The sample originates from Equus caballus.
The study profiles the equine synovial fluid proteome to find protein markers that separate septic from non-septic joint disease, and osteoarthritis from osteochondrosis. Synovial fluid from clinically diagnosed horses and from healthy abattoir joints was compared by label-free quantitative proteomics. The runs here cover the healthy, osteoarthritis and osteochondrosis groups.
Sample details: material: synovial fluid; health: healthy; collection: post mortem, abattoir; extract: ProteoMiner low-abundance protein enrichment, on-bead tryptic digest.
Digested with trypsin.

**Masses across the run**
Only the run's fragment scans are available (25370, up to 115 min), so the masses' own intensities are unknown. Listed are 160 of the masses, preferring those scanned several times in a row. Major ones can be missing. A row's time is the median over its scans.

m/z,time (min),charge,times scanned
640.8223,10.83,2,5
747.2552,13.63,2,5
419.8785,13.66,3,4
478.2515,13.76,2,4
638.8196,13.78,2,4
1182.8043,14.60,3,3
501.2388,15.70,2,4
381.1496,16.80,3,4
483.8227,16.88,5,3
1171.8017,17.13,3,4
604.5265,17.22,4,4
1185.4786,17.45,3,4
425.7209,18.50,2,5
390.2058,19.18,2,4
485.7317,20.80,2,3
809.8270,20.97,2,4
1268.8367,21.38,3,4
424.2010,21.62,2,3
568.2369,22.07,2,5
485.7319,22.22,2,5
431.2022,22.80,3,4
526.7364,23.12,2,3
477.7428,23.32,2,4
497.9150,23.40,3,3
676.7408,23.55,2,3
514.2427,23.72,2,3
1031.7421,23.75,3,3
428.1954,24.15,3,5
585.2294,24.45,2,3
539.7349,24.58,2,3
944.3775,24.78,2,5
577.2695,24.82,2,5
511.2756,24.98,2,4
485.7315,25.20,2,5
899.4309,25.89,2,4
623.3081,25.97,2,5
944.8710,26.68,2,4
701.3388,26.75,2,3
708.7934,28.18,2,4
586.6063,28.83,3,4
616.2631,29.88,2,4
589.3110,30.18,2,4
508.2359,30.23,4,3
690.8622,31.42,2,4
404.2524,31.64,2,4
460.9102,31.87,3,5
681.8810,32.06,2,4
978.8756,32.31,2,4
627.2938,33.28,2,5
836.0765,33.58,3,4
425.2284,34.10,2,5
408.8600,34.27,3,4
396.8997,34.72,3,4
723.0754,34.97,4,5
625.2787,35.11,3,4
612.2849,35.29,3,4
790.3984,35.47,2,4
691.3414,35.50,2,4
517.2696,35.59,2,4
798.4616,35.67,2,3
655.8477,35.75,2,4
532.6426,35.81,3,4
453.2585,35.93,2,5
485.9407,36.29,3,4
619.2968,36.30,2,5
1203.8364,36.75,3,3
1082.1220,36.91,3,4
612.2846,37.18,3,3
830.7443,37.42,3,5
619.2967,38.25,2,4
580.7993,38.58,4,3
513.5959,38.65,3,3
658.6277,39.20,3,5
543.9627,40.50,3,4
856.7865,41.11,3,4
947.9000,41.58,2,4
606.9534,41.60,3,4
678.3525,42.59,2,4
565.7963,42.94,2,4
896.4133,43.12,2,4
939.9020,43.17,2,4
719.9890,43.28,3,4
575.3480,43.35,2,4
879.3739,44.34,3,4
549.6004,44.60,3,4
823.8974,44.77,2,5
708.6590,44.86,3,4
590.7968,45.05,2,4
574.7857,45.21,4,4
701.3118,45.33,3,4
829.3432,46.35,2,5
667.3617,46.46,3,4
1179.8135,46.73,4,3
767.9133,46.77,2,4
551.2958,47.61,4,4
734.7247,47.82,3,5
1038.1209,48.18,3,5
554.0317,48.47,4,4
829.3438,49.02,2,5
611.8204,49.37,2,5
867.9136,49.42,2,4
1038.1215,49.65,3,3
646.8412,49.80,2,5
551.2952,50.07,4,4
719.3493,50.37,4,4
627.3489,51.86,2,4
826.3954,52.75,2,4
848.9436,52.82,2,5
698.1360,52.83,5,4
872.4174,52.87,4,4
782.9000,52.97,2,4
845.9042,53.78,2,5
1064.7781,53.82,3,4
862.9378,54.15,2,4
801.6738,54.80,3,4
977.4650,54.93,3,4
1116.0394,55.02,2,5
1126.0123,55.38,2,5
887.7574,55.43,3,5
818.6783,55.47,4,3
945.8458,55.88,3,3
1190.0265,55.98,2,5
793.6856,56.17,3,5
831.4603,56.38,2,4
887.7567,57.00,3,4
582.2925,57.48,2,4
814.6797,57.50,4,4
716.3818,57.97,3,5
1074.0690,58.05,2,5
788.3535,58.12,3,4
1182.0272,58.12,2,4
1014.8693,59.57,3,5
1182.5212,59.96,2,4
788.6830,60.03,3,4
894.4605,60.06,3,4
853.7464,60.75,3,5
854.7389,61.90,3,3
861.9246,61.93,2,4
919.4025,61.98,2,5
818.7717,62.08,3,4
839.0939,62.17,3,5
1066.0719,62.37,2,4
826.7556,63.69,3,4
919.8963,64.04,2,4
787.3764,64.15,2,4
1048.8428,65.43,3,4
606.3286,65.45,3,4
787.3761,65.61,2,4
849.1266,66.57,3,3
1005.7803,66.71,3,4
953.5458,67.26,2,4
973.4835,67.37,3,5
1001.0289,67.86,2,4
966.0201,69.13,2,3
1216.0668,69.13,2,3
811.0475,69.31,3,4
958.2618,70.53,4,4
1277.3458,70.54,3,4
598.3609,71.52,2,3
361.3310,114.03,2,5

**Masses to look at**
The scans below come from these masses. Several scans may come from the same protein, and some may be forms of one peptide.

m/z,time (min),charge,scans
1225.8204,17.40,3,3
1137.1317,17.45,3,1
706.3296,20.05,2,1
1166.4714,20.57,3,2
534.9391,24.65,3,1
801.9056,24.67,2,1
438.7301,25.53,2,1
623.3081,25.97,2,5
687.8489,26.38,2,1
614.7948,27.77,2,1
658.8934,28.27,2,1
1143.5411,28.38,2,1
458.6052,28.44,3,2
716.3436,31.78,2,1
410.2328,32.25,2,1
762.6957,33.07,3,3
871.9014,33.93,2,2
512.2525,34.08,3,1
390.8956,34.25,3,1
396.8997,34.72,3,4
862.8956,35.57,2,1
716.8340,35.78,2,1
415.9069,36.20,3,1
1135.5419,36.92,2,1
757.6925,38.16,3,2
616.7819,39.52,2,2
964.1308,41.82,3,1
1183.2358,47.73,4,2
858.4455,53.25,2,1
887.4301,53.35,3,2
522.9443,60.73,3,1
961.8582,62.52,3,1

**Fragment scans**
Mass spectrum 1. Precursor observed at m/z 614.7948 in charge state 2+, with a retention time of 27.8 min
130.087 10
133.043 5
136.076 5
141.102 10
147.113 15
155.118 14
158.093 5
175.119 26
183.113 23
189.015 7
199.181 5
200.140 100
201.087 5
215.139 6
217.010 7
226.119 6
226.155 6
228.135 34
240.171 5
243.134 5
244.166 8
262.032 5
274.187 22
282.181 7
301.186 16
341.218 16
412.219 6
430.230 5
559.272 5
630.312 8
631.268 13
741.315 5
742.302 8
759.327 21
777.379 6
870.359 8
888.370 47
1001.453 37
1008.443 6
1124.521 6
Top hit: NLIEQTN[-17.0265]EER
Reliability: 0.70
From: Clusterin (CLU, Q29482), if the peptide is right
Annotation:
- 200.140: a2
- 888.370: y7
- 1001.453: y8
- 228.135: b2
- 175.119: y1
- 759.327: y6
- 341.218: b3
- 631.268: y5
- 742.302: y6-17
- 870.359: y7-18
- 215.139: internal IE-28
- 243.134: internal IE
- 158.093: y1-17
- 741.315: y6-18

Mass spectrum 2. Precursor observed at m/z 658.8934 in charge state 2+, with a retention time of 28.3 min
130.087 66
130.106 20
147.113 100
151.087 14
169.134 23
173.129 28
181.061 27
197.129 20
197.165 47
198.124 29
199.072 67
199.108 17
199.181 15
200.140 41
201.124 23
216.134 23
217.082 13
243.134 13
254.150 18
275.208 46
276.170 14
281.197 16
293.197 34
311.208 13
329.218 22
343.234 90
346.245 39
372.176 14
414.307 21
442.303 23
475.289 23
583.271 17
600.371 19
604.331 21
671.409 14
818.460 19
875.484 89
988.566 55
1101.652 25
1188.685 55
Top hit: KSLLGTLEEAKK
Reliability: 0.99
From: Clusterin (CLU, Q29482)
Annotation:
- 147.113: y1
- 875.484: y8
- 130.087: y1-17
- 988.566: y9
- 1188.685: y11
- 275.208: y2
- 200.140: internal AK
- 346.245: y3
- 198.124: b2-18
- 173.129: internal SL-28
- 1101.652: y10
- 201.124: internal SL
- 216.134: b2
- 442.303: b4
- 475.289: y4
- 329.218: b3
- 414.307: a4
- 604.331: y5
- 818.460: y7
- 600.371: b6
- 199.108: b2-17
- 372.176: internal LEE
- 243.134: internal LE
- 311.208: b3-18

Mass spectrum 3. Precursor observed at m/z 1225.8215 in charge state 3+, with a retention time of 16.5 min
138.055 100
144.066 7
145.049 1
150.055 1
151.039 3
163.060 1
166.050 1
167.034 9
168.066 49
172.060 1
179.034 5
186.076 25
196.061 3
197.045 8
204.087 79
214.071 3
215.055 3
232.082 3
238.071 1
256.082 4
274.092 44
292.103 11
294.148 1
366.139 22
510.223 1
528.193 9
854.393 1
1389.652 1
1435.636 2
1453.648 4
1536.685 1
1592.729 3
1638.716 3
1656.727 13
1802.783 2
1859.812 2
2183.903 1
Top hit: EGALN[+2221.7878]DTKDSEM[+15.9949]K
Reliability: 0.90
From: Clusterin (CLU, Q29482)
Annotation:
- 138.055: HexNAc fragment
- 204.087: HexNAc
- 168.066: HexNAc-2H2O
- 274.092: NeuAc-H2O
- 186.076: HexNAc-H2O
- 366.139: HexHexNAc
- 1656.727: Y1
- 292.103: NeuAc
- 528.193: Hex2HexNAc
- 144.066: HexNAc fragment
- 1453.648: Y0
- 1859.812: Y2
- 1802.783: Y1+Fuc
- 854.393: y7
- 294.148: y2
- 510.223: y4
- 2183.903: Y4

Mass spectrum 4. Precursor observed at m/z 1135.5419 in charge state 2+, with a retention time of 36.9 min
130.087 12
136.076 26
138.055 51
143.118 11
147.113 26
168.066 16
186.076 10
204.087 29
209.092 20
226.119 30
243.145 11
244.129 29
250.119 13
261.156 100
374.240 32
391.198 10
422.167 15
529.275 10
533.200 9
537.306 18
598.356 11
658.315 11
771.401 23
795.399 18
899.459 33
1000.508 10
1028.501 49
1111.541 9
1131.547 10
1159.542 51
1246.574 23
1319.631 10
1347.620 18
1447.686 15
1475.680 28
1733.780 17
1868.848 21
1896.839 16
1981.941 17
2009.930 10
Top hit: AVSDRELQEMSTQGSNYINK
Reliability: 0.99
From: Clusterin (CLU, Q29482)
Annotation:
- 261.156: y2
- 1159.542: b10
- 1028.501: b9
- 899.459: b8
- 374.240: y3
- 244.129: y2-17
- 1475.680: b13
- 136.076: Y immonium
- 147.113: y1
- 771.401: b7
- 1246.574: b11
- 1868.848: a17
- 1347.620: b12
- 537.306: y4
- 795.399: y7
- 1733.780: b16
- 1981.941: a18
- 1896.839: b17
- 422.167: internal GSNY
- 1447.686: a13
- 130.087: y1-17
- 143.118: a2
- 658.315: b6
- 243.145: y2-18
- 529.275: b5
- 1000.508: a9
- 2009.930: b18
- 1319.631: a12
- 1131.547: a10
- 391.198: internal NYI
- 1111.541: y10

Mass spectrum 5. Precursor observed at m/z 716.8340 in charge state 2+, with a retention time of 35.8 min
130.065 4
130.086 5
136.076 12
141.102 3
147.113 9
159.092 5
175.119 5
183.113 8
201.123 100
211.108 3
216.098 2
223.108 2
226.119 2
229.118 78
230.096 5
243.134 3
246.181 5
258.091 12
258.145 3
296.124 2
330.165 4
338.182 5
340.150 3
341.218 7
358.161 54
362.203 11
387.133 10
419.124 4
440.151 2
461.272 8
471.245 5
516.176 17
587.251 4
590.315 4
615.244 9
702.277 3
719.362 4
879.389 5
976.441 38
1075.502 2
Top hit: N[+0.9840]LEVPC[+57.0215]EEVSQK
Reliability: 0.99
From: Alpha-2-macroglobulin (A2M, F6QAD8)
Annotation:
- 201.123: a2
- 229.118: b2
- 358.161: b3
- 976.441: y8
- 516.176: internal PC[+57.0215]EE
- 258.091: internal PC[+57.0215]
- 362.203: y3
- 387.133: internal PC[+57.0215]E
- 147.113: y1
- 615.244: internal PC[+57.0215]EEV
- 461.272: y4
- 130.086: y1-17
- 879.389: y7
- 230.096: internal PC[+57.0215]-28
- 590.315: y5
- 419.124: internal C[+57.0215]EE
- 330.165: a3
- 719.362: y6
- 340.150: b3-18
- 211.108: b2-18
- 243.134: internal LE
- 258.145: y2-17
- 702.277: internal PC[+57.0215]EEVS
- 216.098: internal SQ
- 1075.502: y9

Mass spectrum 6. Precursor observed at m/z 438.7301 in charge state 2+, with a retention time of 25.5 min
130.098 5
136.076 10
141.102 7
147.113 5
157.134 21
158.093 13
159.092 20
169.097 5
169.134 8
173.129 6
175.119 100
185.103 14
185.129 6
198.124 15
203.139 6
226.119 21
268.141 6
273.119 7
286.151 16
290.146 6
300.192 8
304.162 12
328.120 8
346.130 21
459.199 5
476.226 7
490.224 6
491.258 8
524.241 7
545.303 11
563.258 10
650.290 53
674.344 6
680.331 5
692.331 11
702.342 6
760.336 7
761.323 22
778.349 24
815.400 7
Top hit: ALPAPVER, carrying an aluminium ion in place of three protons (+23.958 Da) at an undetermined site
Reliability: 0.90
From: Immunoglobulin heavy constant mu (IGHM, A0A5F5PLA4)
Annotation:
- 175.119: y1
- 157.134: a2
- 158.093: y1-17
- 692.331: y6
- 328.120: y2
- 524.241: y4
- 702.342: b7
- 674.344: a7
- 185.129: b2

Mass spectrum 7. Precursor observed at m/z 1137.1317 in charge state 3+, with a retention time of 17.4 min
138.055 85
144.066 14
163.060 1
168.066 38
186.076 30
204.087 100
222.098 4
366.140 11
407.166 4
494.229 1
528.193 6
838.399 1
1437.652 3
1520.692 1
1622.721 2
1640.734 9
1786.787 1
Top hit: unidentified

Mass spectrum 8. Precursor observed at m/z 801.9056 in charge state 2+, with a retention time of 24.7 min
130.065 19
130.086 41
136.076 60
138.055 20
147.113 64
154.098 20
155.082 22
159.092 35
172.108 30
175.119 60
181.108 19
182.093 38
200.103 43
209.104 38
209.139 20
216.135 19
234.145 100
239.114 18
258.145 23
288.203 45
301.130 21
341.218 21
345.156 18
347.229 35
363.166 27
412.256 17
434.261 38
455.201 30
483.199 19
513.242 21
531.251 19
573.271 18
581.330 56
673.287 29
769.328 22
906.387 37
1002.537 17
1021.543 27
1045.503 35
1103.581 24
Top hit: QAYHTANHVFSLSK
Reliability: 0.99
From: Alpha-2-macroglobulin (A2M, F6QAD8)
Annotation:
- 234.145: y2
- 147.113: y1
- 136.076: Y immonium
- 581.330: y5
- 200.103: b2
- 130.086: y1-17
- 182.093: b2-18
- 434.261: y4
- 906.387: b8-17
- 347.229: y3
- 172.108: a2
- 363.166: b3
- 1103.581: y10
- 769.328: b7-17
- 301.130: internal YH
- 216.135: y2-18
- 483.199: b4-17
- 239.114: internal HT
- 345.156: b3-18
- 1002.537: y9

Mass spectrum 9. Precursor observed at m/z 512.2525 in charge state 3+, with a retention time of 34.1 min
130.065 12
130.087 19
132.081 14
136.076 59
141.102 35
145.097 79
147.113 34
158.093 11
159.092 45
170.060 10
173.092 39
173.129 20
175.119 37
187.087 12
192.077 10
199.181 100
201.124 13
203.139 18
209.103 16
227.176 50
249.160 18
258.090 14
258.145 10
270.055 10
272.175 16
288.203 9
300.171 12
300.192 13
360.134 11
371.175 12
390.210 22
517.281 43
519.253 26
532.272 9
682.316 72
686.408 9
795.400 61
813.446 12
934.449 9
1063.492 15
Top hit: TALWEEC[+57.0215]KPC[+57.0215]LK
Reliability: 0.90
From: Clusterin (CLU, Q29482)
Annotation:
- 145.097: a2
- 159.092: W immonium
- 517.281: y4
- 173.092: b2
- 147.113: y1
- 130.087: y1-17
- 1063.492: y8
- 371.175: internal PC[+57.0215]L
- 934.449: y7

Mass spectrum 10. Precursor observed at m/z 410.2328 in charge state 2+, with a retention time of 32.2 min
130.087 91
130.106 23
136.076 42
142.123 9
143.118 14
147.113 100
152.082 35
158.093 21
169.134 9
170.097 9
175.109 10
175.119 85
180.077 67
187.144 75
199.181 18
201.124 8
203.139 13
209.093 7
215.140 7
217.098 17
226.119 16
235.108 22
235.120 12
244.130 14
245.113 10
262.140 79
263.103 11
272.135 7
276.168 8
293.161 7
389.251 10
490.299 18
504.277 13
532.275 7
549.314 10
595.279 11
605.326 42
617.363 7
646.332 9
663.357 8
Top hit: ITTKNDK
Reliability: 0.35
From: Cadherin domain-containing protein (LOC100072343, A0A9L0TM23), if the peptide is right
Annotation:
- 147.113: y1
- 130.087: y1-17
- 262.140: y2
- 187.144: a2
- 605.326: y5
- 244.130: y2-18
- 504.277: y4
- 245.113: y2-17
- 215.140: b2

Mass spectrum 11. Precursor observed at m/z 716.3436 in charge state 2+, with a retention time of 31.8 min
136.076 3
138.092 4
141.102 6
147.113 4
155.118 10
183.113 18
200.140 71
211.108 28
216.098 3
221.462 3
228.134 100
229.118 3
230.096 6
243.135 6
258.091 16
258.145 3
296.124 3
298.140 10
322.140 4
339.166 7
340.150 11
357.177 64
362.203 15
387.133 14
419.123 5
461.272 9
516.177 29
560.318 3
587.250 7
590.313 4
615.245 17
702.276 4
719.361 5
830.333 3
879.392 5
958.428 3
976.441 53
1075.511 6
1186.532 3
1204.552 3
Compared with scan 5, this peptide measures about 0.98 Da lighter. The peaks in common include that scan's y1, y3, y4, y5, y6, y7, y8 and y9. Shifted by that mass: that scan's b2 to 228.134, b3 to 357.177.
Top hit: NLEVPC[+57.0215]EEVSQK
Reliability: 0.99
From: Alpha-2-macroglobulin (A2M, F6QAD8)
Annotation:
- 228.134: b2
- 200.140: a2
- 357.177: b3
- 976.441: y8
- 516.177: internal PC[+57.0215]EE
- 211.108: b2-17
- 615.245: internal PC[+57.0215]EEV
- 258.091: internal PC[+57.0215]
- 362.203: y3
- 387.133: internal PC[+57.0215]E
- 340.150: b3-17
- 461.272: y4
- 339.166: b3-18
- 230.096: internal PC[+57.0215]-28
- 1075.511: y9
- 243.135: internal LE
- 419.123: internal C[+57.0215]EE
- 879.392: y7
- 719.361: y6
- 147.113: y1
- 702.276: internal PC[+57.0215]EEVS
- 590.313: y5
- 229.118: internal EV
- 216.098: internal SQ
- 1186.532: y10-18
- 258.145: y2-17
- 958.428: y8-18
- 1204.552: y10

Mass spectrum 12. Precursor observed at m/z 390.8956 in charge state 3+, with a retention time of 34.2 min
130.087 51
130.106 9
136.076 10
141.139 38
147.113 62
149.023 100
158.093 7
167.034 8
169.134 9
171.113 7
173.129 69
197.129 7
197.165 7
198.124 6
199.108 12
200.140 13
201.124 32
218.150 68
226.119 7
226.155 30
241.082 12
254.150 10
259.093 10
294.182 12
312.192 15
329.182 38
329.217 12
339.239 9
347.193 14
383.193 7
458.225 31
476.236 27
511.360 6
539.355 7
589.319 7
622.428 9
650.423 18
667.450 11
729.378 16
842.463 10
Relative to scan 2, this peptide measures about 146.11 Da lighter. Shared peaks include scan 2's b3 and y1. Moved by the same mass: scan 2's y8 to 729.378 (y7 here), y9 to 842.463 (y8 here).
Top hit: KSLLGT[-18.0106]LEEAK
Reliability: 0.85
From: Clusterin (CLU, Q29482)
Annotation:
- 218.150: y2
- 147.113: y1
- 130.087: y1-17
- 329.182: y3-18
- 201.124: y2-17
- 458.225: y4-18
- 476.236: y4
- 729.378: y7
- 312.192: b3-17
- 347.193: y3
- 200.140: y2-18
- 241.082: internal EE-18
- 329.217: b3
- 199.108: b2-17
- 259.093: internal EE
- 842.463: y8
- 254.150: internal LGT[-18.0106]
- 169.134: internal T[-18.0106]L-28
- 197.129: internal T[-18.0106]L
- 589.319: y5
- 171.113: internal LG
- 383.193: internal GT[-18.0106]LE
- 198.124: b2-18

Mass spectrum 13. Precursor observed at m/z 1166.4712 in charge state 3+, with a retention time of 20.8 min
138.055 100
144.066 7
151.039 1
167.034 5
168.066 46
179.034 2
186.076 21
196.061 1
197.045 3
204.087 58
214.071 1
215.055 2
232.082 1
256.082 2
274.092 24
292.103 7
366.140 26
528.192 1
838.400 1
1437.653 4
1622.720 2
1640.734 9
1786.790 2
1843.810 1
Top hit: unknown

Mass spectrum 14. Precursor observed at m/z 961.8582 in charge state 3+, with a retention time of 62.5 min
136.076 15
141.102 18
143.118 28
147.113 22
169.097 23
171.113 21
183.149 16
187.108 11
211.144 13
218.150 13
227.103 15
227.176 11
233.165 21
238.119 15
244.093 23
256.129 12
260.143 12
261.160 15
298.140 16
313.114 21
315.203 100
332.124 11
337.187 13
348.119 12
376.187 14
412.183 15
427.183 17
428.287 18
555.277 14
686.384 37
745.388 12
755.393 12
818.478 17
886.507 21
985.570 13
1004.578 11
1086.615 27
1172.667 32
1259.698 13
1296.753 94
Top hit: AVDQSVLLMKPEAELSPASVYNLLPAK
Reliability: 0.90
From: Alpha-2-macroglobulin (A2M, F6QAD8)
Annotation:
- 315.203: y3
- 1172.667: y11
- 143.118: a2
- 147.113: y1
- 171.113: b2
- 428.287: y4
- 427.183: internal PEAE
- 818.478: y7
- 298.140: internal PEA
- 238.119: internal SPA-18
- 136.076: Y immonium
- 1259.698: y12
- 218.150: y2
- 256.129: internal SPA
- 1004.578: y9
Apparently also in the isolation window: LFDSYPITVTVPEVVSR/2 at m/z 961.52, with b2 261.160, b3 376.187, y6 686.384, y9 985.570, y10 1086.615, y12 1296.753

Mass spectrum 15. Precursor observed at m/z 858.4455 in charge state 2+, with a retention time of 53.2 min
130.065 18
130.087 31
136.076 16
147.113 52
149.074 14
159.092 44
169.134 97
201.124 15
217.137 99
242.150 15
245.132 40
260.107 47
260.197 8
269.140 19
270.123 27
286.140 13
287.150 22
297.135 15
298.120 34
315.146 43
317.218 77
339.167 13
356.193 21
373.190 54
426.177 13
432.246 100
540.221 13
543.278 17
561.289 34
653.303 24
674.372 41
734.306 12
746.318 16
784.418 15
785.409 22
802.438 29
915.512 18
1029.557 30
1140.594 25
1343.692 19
Top hit: IMQWQNIQLEN[+0.9840]GLK
Reliability: 0.99
From: Alpha-2-macroglobulin (A2M, F6QAD8)
Annotation:
- 432.246: y4
- 217.137: a2
- 317.218: y3
- 373.190: b3
- 147.113: y1
- 260.107: internal MQ
- 159.092: W immonium
- 315.146: internal QW
- 674.372: y6
- 245.132: b2
- 561.289: y5
- 130.087: y1-17
- 1029.557: y9
- 802.438: y7
- 1140.594: y10-17
- 785.409: y7-17
- 287.150: internal QW-28
- 356.193: internal QNI
- 1343.692: y11
- 915.512: y8
- 543.278: y5-18
- 242.150: internal IQ
- 784.418: y7-18
- 286.140: internal N[+0.9840]GL
- 260.197: y2

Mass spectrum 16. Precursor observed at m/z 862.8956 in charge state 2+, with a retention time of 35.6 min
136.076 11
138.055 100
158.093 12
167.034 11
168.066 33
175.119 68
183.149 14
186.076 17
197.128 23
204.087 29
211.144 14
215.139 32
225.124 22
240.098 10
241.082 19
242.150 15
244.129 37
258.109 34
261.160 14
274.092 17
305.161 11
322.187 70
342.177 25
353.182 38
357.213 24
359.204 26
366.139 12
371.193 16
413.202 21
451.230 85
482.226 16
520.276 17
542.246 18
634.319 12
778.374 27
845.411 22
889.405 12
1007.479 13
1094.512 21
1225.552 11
Top hit: ELQEMSTQGSNYIN[-17.0265]K
Reliability: 0.70
From: Clusterin (CLU, Q29482), if the peptide is right
Annotation:
- 353.182: b3-18
- 244.129: y2
- 215.139: a2
- 778.374: y7
- 357.213: y3
- 225.124: b2-18
- 1094.512: y10
- 520.276: y4
- 482.226: b4-18
- 371.193: b3
- 1007.479: y9
- 634.319: y5
- 889.405: y8-17
- 136.076: Y immonium
- 1225.552: y11

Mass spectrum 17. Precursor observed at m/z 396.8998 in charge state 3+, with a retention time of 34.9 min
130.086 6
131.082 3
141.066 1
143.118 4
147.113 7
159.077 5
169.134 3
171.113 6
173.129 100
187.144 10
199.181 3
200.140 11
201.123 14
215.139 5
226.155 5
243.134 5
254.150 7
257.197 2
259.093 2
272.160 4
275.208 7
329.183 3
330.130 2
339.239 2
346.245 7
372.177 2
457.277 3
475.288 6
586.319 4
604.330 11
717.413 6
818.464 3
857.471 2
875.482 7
Relative to scan 2, this peptide measures about 128.09 Da lighter. Shared peaks include that scan's y1, y2, y3, y4, y5, y7 and y8. Moved by the same mass: that scan's b3 to 201.123 (b2 here).
Top hit: SLLGTLEEAKK
Reliability: 0.99
From: Clusterin (CLU, Q29482)
Annotation:
- 173.129: a2
- 201.123: b2
- 604.330: y5
- 200.140: internal AK
- 187.144: internal TL-28
- 875.482: y8
- 147.113: y1
- 254.150: internal LGT-18
- 346.245: y3
- 275.208: y2
- 475.288: y4
- 171.113: internal LG
- 717.413: y6
- 130.086: y1-17
- 159.077: internal GT
- 215.139: internal TL
- 243.134: internal LE
- 586.319: y5-18
- 143.118: internal LG-28
- 272.160: internal LGT
- 457.277: y4-18
- 818.464: y7
- 131.082: internal GT-28
- 329.183: internal EAK
- 257.197: y2-18
- 372.177: internal LEE
- 857.471: y8-18
- 259.093: internal EE
- 330.130: internal EEA
- 141.066: internal GT-18

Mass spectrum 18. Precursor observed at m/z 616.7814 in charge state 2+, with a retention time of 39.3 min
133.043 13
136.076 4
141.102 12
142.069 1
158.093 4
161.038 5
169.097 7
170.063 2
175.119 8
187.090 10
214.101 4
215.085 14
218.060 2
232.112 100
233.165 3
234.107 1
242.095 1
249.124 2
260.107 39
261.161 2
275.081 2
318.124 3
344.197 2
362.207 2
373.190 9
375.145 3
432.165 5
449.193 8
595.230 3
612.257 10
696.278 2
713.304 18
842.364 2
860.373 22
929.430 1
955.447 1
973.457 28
Top hit: C[+57.0215]VLFTYGGC[+57.0215]R
Reliability: 0.99
From: Protein AMBP (AMBP, A0A5F5PEG5)
Annotation:
- 232.112: a2
- 260.107: b2
- 973.457: y8
- 860.373: y7
- 713.304: y6
- 133.043: a1
- 612.257: y5
- 373.190: b3
- 449.193: y4
- 175.119: y1
- 432.165: y4-17
- 136.076: Y immonium
- 158.093: y1-17
- 233.165: internal LF-28
- 375.145: y3-17
- 595.230: y5-17
- 318.124: y2-17
- 275.081: internal GGC[+57.0215]
- 261.161: internal LF
- 362.207: internal LFT
- 344.197: internal LFT-18
- 842.364: y7-18
- 249.124: internal FT
- 696.278: y6-17
- 218.060: internal GC[+57.0215]
- 242.095: b2-18
- 955.447: y8-18

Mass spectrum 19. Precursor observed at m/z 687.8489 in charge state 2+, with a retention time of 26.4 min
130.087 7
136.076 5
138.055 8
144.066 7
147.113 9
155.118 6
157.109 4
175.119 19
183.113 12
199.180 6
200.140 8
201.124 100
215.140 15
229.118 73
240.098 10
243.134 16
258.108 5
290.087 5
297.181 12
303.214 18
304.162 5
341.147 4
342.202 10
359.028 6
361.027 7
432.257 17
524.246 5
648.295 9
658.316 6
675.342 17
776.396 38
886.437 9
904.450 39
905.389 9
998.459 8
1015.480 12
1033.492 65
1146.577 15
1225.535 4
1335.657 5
Top hit: N[+0.9840]LIEQTNEERK
Reliability: 0.98
From: Clusterin (CLU, Q29482)
Annotation:
- 201.124: a2
- 229.118: b2
- 1033.492: y8
- 904.450: y7
- 776.396: y6
- 303.214: y2
- 675.342: y5
- 432.257: y3
- 243.134: internal IE
- 215.140: internal IE-28
- 1146.577: y9
- 1015.480: y8-18
- 342.202: b3
- 240.098: internal EQ-18
- 886.437: y7-18
- 147.113: y1
- 130.087: y1-17
- 658.316: y5-17
- 258.108: internal EQ

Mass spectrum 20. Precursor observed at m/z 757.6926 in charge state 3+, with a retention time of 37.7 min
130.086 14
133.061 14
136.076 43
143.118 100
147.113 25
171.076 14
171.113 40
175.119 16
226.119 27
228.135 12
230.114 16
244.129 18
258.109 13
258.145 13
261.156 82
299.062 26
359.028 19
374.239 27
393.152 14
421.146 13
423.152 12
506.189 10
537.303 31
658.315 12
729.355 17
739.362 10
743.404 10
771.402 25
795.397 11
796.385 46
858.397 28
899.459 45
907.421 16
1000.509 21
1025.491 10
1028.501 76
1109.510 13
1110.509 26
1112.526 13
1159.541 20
Compared with scan 4, this peptide measures about 0.99 Da heavier. The peaks in common include that scan's b7, b8, b9, b10, y1, y2, y3 and y4. Shifted by that mass: that scan's y7 to 796.385, y10 to 1112.526.
Top hit: AVSDRELQEMSTQGSN[+0.9840]YINK
Reliability: 0.98
From: Clusterin (CLU, Q29482)
Annotation:
- 143.118: a2
- 261.156: y2
- 1028.501: b9
- 796.385: y7
- 899.459: b8
- 136.076: Y immonium
- 171.113: b2
- 537.303: y4
- 374.239: y3
- 771.402: b7
- 147.113: y1
- 1000.509: a9
- 1159.541: b10
- 244.129: y2-17
- 907.421: y8-17
- 230.114: internal TQ
- 130.086: y1-17
- 258.145: b3
- 1112.526: y10
- 258.109: internal QE
- 423.152: internal GSN[+0.9840]Y
- 228.135: internal IN
- 658.315: b6
- 1025.491: y9
- 739.362: y6
- 743.404: a7

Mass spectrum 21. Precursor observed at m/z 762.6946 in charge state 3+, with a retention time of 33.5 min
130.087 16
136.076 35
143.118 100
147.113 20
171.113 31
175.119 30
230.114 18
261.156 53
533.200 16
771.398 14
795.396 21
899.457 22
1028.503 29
Relative to scan 4, the neutral mass is about 15.99 Da heavier. The peaks in common include scan 4's b7, b8, b9, y1, y2 and y7.
Top hit: AVSDRELQEM[+15.9949]STQGSNYINK
Reliability: 0.90
From: Clusterin (CLU, Q29482)
Annotation:
- 143.118: a2
- 261.156: y2
- 136.076: Y immonium
- 171.113: b2
- 1028.503: b9
- 899.457: b8
- 795.396: y7
- 147.113: y1
- 230.114: internal TQ
- 130.087: y1-17
- 771.398: b7

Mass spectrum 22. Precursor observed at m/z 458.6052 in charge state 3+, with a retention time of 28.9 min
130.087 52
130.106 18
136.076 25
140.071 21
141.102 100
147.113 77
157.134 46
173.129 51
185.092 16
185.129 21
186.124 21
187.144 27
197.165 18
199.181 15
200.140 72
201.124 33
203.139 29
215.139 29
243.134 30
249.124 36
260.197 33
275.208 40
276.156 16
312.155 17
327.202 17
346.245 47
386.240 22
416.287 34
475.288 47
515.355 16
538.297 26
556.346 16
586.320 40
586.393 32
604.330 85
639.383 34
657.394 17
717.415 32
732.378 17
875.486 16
Compared with scan 2, the neutral mass is about 57.02 Da heavier. The peaks in common include scan 2's y1, y2, y3, y4, y5 and y8. Moved by the same mass: scan 2's b3 to 386.240, b6 to 657.394.
Top hit: [+57.0215]-KSLLGTLEEAKK
Reliability: 0.70
Alternatives: K[+57.0215]SLLGTLEEAKK (0.20)
The fragments leave the site open.
From: Clusterin (CLU, Q29482)
Annotation, assuming the first:
- 604.330: y5
- 147.113: y1
- 200.140: internal AK
- 130.087: y1-17
- 173.129: internal SL-28
- 475.288: y4
- 346.245: y3
- 275.208: y2
- 586.320: y5-18
- 639.383: b6-18
- 201.124: internal SL
- 717.415: y6
- 243.134: internal LE
- 215.139: internal TL
- 187.144: internal TL-28
- 386.240: b3
- 186.124: b1
- 657.394: b6
- 875.486: y8
- 556.346: b5

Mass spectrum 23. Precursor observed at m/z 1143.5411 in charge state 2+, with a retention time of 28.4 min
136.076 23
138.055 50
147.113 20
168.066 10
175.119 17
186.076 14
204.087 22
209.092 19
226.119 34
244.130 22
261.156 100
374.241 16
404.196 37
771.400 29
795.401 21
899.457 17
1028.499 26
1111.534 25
Same neutral mass as scan 21, in a different charge state, but 5 min earlier. The peaks in common include that scan's b7, b8, b9, y1, y2 and y7.
Top hit: AVSDRELQEM[+15.9949]STQGSNYINK
Reliability: 0.90
From: Clusterin (CLU, Q29482)
Annotation:
- 261.156: y2
- 771.400: b7
- 1028.499: b9
- 1111.534: y10
- 136.076: Y immonium
- 244.130: y2-17
- 795.401: y7
- 147.113: y1
- 899.457: b8
- 374.241: y3

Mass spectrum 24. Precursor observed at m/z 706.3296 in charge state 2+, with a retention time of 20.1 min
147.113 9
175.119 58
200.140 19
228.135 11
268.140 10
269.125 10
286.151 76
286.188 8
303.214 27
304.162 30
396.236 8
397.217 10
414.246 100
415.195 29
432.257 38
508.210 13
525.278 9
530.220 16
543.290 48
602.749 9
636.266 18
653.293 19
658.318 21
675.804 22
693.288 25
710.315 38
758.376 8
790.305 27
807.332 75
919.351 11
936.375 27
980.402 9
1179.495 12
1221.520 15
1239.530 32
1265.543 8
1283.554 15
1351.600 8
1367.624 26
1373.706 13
Compared with scan 19, this peptide measures about 36.96 Da heavier. Recurring here: scan 19's y1, y2 and y3.
Top hit: NLIEQTNEERK plus a calcium ion in place of two protons (+37.947 Da), site not determined
Reliability: 0.90
From: Clusterin (CLU, Q29482)
Annotation:
- 414.246: y3-18
- 543.290: y4-18
- 432.257: y3
- 415.195: internal EER
- 303.214: y2
- 658.318: y5-17
- 200.140: a2
- 636.266: b5
- 508.210: b4
- 228.135: b2
- 980.402: b8
- 147.113: y1
- 286.188: y2-17
- 1265.543: b10
- 758.376: y6-18

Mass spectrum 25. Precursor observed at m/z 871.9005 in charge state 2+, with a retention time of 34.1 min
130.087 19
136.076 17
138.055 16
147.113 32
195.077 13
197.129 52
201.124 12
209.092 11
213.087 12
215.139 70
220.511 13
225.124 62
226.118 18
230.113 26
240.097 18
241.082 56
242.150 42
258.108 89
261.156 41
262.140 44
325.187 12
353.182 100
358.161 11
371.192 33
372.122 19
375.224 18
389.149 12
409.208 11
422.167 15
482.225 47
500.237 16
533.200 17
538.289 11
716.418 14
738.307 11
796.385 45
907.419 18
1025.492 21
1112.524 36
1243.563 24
Compared with scan 20, this peptide measures about 528.27 Da lighter. The peaks in common include that scan's y1, y7, y9 and y10. Shifted by that mass: that scan's b8 to 371.192 (b3 here), b9 to 500.237 (b4 here).
Top hit: ELQEMSTQGSNYIN[+0.9840]K
Reliability: 0.95
From: Clusterin (CLU, Q29482)
Annotation:
- 353.182: b3-18
- 258.108: internal QE
- 215.139: a2
- 225.124: b2-18
- 482.225: b4-18
- 796.385: y7
- 262.140: y2
- 242.150: internal LQ
- 1112.524: y10
- 371.192: b3
- 147.113: y1
- 230.113: internal TQ
- 1243.563: y11
- 1025.492: y9
- 130.087: y1-17
- 375.224: y3
- 240.097: internal QE-18
- 907.419: y8-17
- 136.076: Y immonium
- 500.237: b4
- 422.167: internal GSNY
- 389.149: internal QEM
- 538.289: y4

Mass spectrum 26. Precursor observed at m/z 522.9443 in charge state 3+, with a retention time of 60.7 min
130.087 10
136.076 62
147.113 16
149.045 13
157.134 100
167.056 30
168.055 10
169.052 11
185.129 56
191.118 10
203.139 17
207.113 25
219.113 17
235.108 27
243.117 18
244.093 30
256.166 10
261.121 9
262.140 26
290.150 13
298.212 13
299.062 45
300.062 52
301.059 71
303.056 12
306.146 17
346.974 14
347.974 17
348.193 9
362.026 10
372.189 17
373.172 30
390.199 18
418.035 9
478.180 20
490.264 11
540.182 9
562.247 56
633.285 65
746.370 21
Top hit: ALLAYAFALAGDQDK
Reliability: 0.99
From: Alpha-2-macroglobulin (A2M, F6QAD8)
Annotation:
- 157.134: a2
- 633.285: y6
- 136.076: Y immonium
- 185.129: b2
- 562.247: y5
- 373.172: y3-17
- 244.093: internal DQ
- 235.108: internal AY
- 262.140: y2
- 207.113: internal AY-28
- 746.370: y7
- 390.199: y3
- 219.113: internal AF
- 372.189: y3-18
- 306.146: internal AYA
- 147.113: y1
- 298.212: b3
- 290.150: internal AFA
- 130.087: y1-17
- 256.166: internal ALA
- 191.118: internal AF-28
- 348.193: internal LAY

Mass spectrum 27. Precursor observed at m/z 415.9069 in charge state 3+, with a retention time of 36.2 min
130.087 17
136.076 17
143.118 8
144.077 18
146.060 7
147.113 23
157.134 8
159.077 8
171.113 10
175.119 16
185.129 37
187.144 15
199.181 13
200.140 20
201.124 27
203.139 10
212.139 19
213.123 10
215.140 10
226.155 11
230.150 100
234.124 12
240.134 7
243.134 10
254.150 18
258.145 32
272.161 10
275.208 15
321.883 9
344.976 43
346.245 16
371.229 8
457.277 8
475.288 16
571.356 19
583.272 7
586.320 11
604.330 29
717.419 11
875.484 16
Relative to scan 17, the neutral mass is about 57.02 Da heavier. Recurring here: that scan's y1, y2, y3, y4, y5, y6 and y8. Moved by the same mass: that scan's b2 to 258.145.
Top hit: [+57.0215]-SLLGTLEEAKK
Reliability: 0.70
From: Clusterin (CLU, Q29482), if the peptide is right
Annotation:
- 230.150: a2
- 258.145: b2
- 604.330: y5
- 147.113: y1
- 200.140: internal AK
- 254.150: internal LGT-18
- 130.087: y1-17
- 875.484: y8
- 346.245: y3
- 475.288: y4
- 187.144: internal TL-28
- 275.208: y2
- 717.419: y6
- 586.320: y5-18
- 171.113: internal LG
- 243.134: internal LE
- 215.140: internal TL
- 272.161: internal LGT
- 457.277: y4-18
- 159.077: internal GT
- 143.118: internal LG-28
- 371.229: b3
- 240.134: b2-18

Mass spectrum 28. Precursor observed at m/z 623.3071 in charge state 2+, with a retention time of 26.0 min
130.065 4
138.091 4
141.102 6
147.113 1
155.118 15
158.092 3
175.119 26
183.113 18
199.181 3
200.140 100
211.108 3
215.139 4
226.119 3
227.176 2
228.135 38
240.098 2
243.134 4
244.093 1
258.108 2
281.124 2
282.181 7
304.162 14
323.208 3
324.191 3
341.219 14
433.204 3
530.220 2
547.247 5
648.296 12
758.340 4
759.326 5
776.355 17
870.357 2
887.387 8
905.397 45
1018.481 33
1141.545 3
Top hit: NLIEQTNEER
Reliability: 0.99
From: Clusterin (CLU, Q29482)
Annotation:
- 200.140: a2
- 905.397: y7
- 228.135: b2
- 1018.481: y8
- 175.119: y1
- 776.355: y6
- 341.219: b3
- 304.162: y2
- 648.296: y5
- 887.387: y7-18
- 759.326: y6-17
- 547.247: y4
- 215.139: internal IE-28
- 243.134: internal IE
- 758.340: y6-18
- 323.208: b3-18
- 199.181: internal LI-28
- 324.191: b3-17
- 211.108: b2-17
- 158.092: y1-17
- 433.204: y3
- 227.176: internal LI
- 240.098: internal EQ-18
- 530.220: y4-17
- 258.108: internal EQ
- 244.093: internal NE

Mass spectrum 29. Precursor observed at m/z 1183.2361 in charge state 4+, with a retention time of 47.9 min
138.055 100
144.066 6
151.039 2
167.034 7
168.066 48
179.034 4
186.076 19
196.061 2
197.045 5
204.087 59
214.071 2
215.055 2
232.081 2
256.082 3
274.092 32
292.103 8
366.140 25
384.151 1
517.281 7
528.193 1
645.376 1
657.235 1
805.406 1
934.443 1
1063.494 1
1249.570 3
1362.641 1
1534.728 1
Top hit: unidentified

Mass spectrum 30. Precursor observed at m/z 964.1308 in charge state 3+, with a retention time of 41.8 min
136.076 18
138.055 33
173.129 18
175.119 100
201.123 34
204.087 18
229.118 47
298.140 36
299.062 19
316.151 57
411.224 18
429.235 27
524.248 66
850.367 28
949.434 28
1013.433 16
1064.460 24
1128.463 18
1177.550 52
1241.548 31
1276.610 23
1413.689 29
Top hit: IDSLLENDRQQTHVLDVM[+15.9949]QDSFDR
Reliability: 0.90
From: Clusterin (CLU, Q29482)
Annotation:
- 175.119: y1
- 524.248: y4
- 316.151: b3
- 1177.550: y10-64
- 229.118: b2
- 298.140: b3-18
- 201.123: a2
- 1241.548: y10
- 1413.689: b12
- 949.434: y8-64
- 850.367: y7-64
- 429.235: b4
- 1064.460: y9-64
- 1276.610: y11-64
- 411.224: b4-18
- 1128.463: y9
- 1013.433: y8

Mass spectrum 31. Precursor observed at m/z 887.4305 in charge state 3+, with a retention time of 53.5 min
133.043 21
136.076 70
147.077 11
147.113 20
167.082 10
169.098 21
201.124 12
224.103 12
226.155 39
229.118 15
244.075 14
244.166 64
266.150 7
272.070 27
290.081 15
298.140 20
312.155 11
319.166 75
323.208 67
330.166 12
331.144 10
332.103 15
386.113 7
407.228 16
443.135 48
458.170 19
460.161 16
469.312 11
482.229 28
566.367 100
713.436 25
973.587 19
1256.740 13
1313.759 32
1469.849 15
Top hit: EC[+57.0215]NGC[+57.0215]PAEC[+57.0215]LGVGPSVFIFPPKPK
Reliability: 0.90
From: Immunoglobulin heavy constant mu (IGHM, A0A5F5PLA4)
Annotation:
- 566.367: y5
- 323.208: internal PPK
- 244.166: y2
- 443.135: b4-18
- 226.155: y2-18
- 1313.759: y12
- 272.070: b2-18
- 713.436: y6
- 133.043: C(cam) immonium
- 169.098: internal PA
- 298.140: internal PAE
- 147.113: y1
- 458.170: internal C[+57.0215]PAE
- 973.587: y8
- 332.103: internal C[+57.0215]NG
- 1469.849: y14
- 290.081: b2
- 1256.740: y11
- 469.312: y4
- 331.144: internal C[+57.0215]LG
- 386.113: b3-18

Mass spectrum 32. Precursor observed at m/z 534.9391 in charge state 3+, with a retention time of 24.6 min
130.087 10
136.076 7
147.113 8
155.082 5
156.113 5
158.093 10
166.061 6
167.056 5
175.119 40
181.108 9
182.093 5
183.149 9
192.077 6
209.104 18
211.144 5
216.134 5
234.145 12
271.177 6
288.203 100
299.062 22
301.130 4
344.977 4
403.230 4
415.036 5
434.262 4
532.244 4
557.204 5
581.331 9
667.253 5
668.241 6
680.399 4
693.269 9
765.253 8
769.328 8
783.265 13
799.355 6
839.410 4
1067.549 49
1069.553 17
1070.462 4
Same neutral mass as scan 8, at another charge and at about the same time. Shared peaks include that scan's y1, y2, y4 and y5.
Top hit: QAYHTANHVFSLSK
Reliability: 0.90
From: Alpha-2-macroglobulin (A2M, F6QAD8)
Annotation:
- 234.145: y2
- 130.087: y1-17
- 581.331: y5
- 147.113: y1
- 769.328: b7-17
- 136.076: Y immonium
- 216.134: y2-18
- 182.093: b2-18
- 434.262: y4
- 680.399: y6

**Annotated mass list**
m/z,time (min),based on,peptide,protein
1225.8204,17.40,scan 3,EGALN[+2221.7878]DTKDSEM[+15.9949]K,CLU
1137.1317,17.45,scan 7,not assigned,-
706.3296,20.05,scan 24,NLIEQTNEERK with a calcium ion in place of two protons (+37.947 Da) (unlocalised),CLU
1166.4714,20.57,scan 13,not assigned,-
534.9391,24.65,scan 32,QAYHTANHVFSLSK,A2M
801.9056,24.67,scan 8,QAYHTANHVFSLSK,A2M
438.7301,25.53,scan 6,"ALPAPVER and an aluminium ion in place of three protons (+23.958 Da), position not fixed by the fragments",IGHM
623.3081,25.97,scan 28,NLIEQTNEER,CLU
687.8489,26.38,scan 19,N[+0.9840]LIEQTNEERK,CLU
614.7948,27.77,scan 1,NLIEQTN[-17.0265]EER (uncertain),"CLU, if the peptide is right"
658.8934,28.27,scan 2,KSLLGTLEEAKK,CLU
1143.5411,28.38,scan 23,AVSDRELQEM[+15.9949]STQGSNYINK,CLU
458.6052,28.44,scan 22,[+57.0215]-KSLLGTLEEAKK (site uncertain),CLU
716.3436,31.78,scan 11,NLEVPC[+57.0215]EEVSQK,A2M
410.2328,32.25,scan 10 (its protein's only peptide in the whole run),ITTKNDK (only a guess),"Cadherin domain-containing protein (A0A9L0TM23), if the peptide is right (rests on one peptide)"
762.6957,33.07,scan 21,AVSDRELQEM[+15.9949]STQGSNYINK,CLU
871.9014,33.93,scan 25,ELQEMSTQGSNYIN[+0.9840]K,CLU
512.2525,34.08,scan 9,TALWEEC[+57.0215]KPC[+57.0215]LK,CLU
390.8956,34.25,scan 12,KSLLGT[-18.0106]LEEAK,CLU
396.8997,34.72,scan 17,SLLGTLEEAKK,CLU
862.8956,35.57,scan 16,ELQEMSTQGSNYIN[-17.0265]K (uncertain),"CLU, if the peptide is right"
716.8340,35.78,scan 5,N[+0.9840]LEVPC[+57.0215]EEVSQK,A2M
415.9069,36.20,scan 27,[+57.0215]-SLLGTLEEAKK (uncertain),"CLU, if the peptide is right"
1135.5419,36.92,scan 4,AVSDRELQEMSTQGSNYINK,CLU
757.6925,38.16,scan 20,AVSDRELQEMSTQGSN[+0.9840]YINK,CLU
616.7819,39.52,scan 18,C[+57.0215]VLFTYGGC[+57.0215]R,AMBP
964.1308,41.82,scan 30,IDSLLENDRQQTHVLDVM[+15.9949]QDSFDR,CLU
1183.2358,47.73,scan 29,not assigned,-
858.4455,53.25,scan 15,IMQWQNIQLEN[+0.9840]GLK,A2M
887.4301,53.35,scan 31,EC[+57.0215]NGC[+57.0215]PAEC[+57.0215]LGVGPSVFIFPPKPK,IGHM
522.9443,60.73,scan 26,ALLAYAFALAGDQDK,A2M
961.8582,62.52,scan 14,AVDQSVLLMKPEAELSPASVYNLLPAK,A2M

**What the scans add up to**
- Scans 2, 3, 4, 9, 12, 17, 19, 20, 21, 22, 23, 24, 25, 28 and 30: 10 peptides of Clusterin (CLU, Q29482). These scans cover residues 24-43, 57-78, 81-93, 106-117 and 158-181 of its 449 residues. Scans 1, 16 and 27 may belong here too.
- Scans 5, 8, 11, 14, 15, 26 and 32: 5 peptides of Alpha-2-macroglobulin (A2M, F6QAD8). These scans cover residues 175-188, 282-293, 445-458, 601-627 and 1143-1157 of its 1467 residues.
- Scans 6 and 31: 2 peptides of Immunoglobulin heavy constant mu (IGHM, A0A5F5PLA4). These scans cover residues 232-255 and 334-341 of its 525 residues.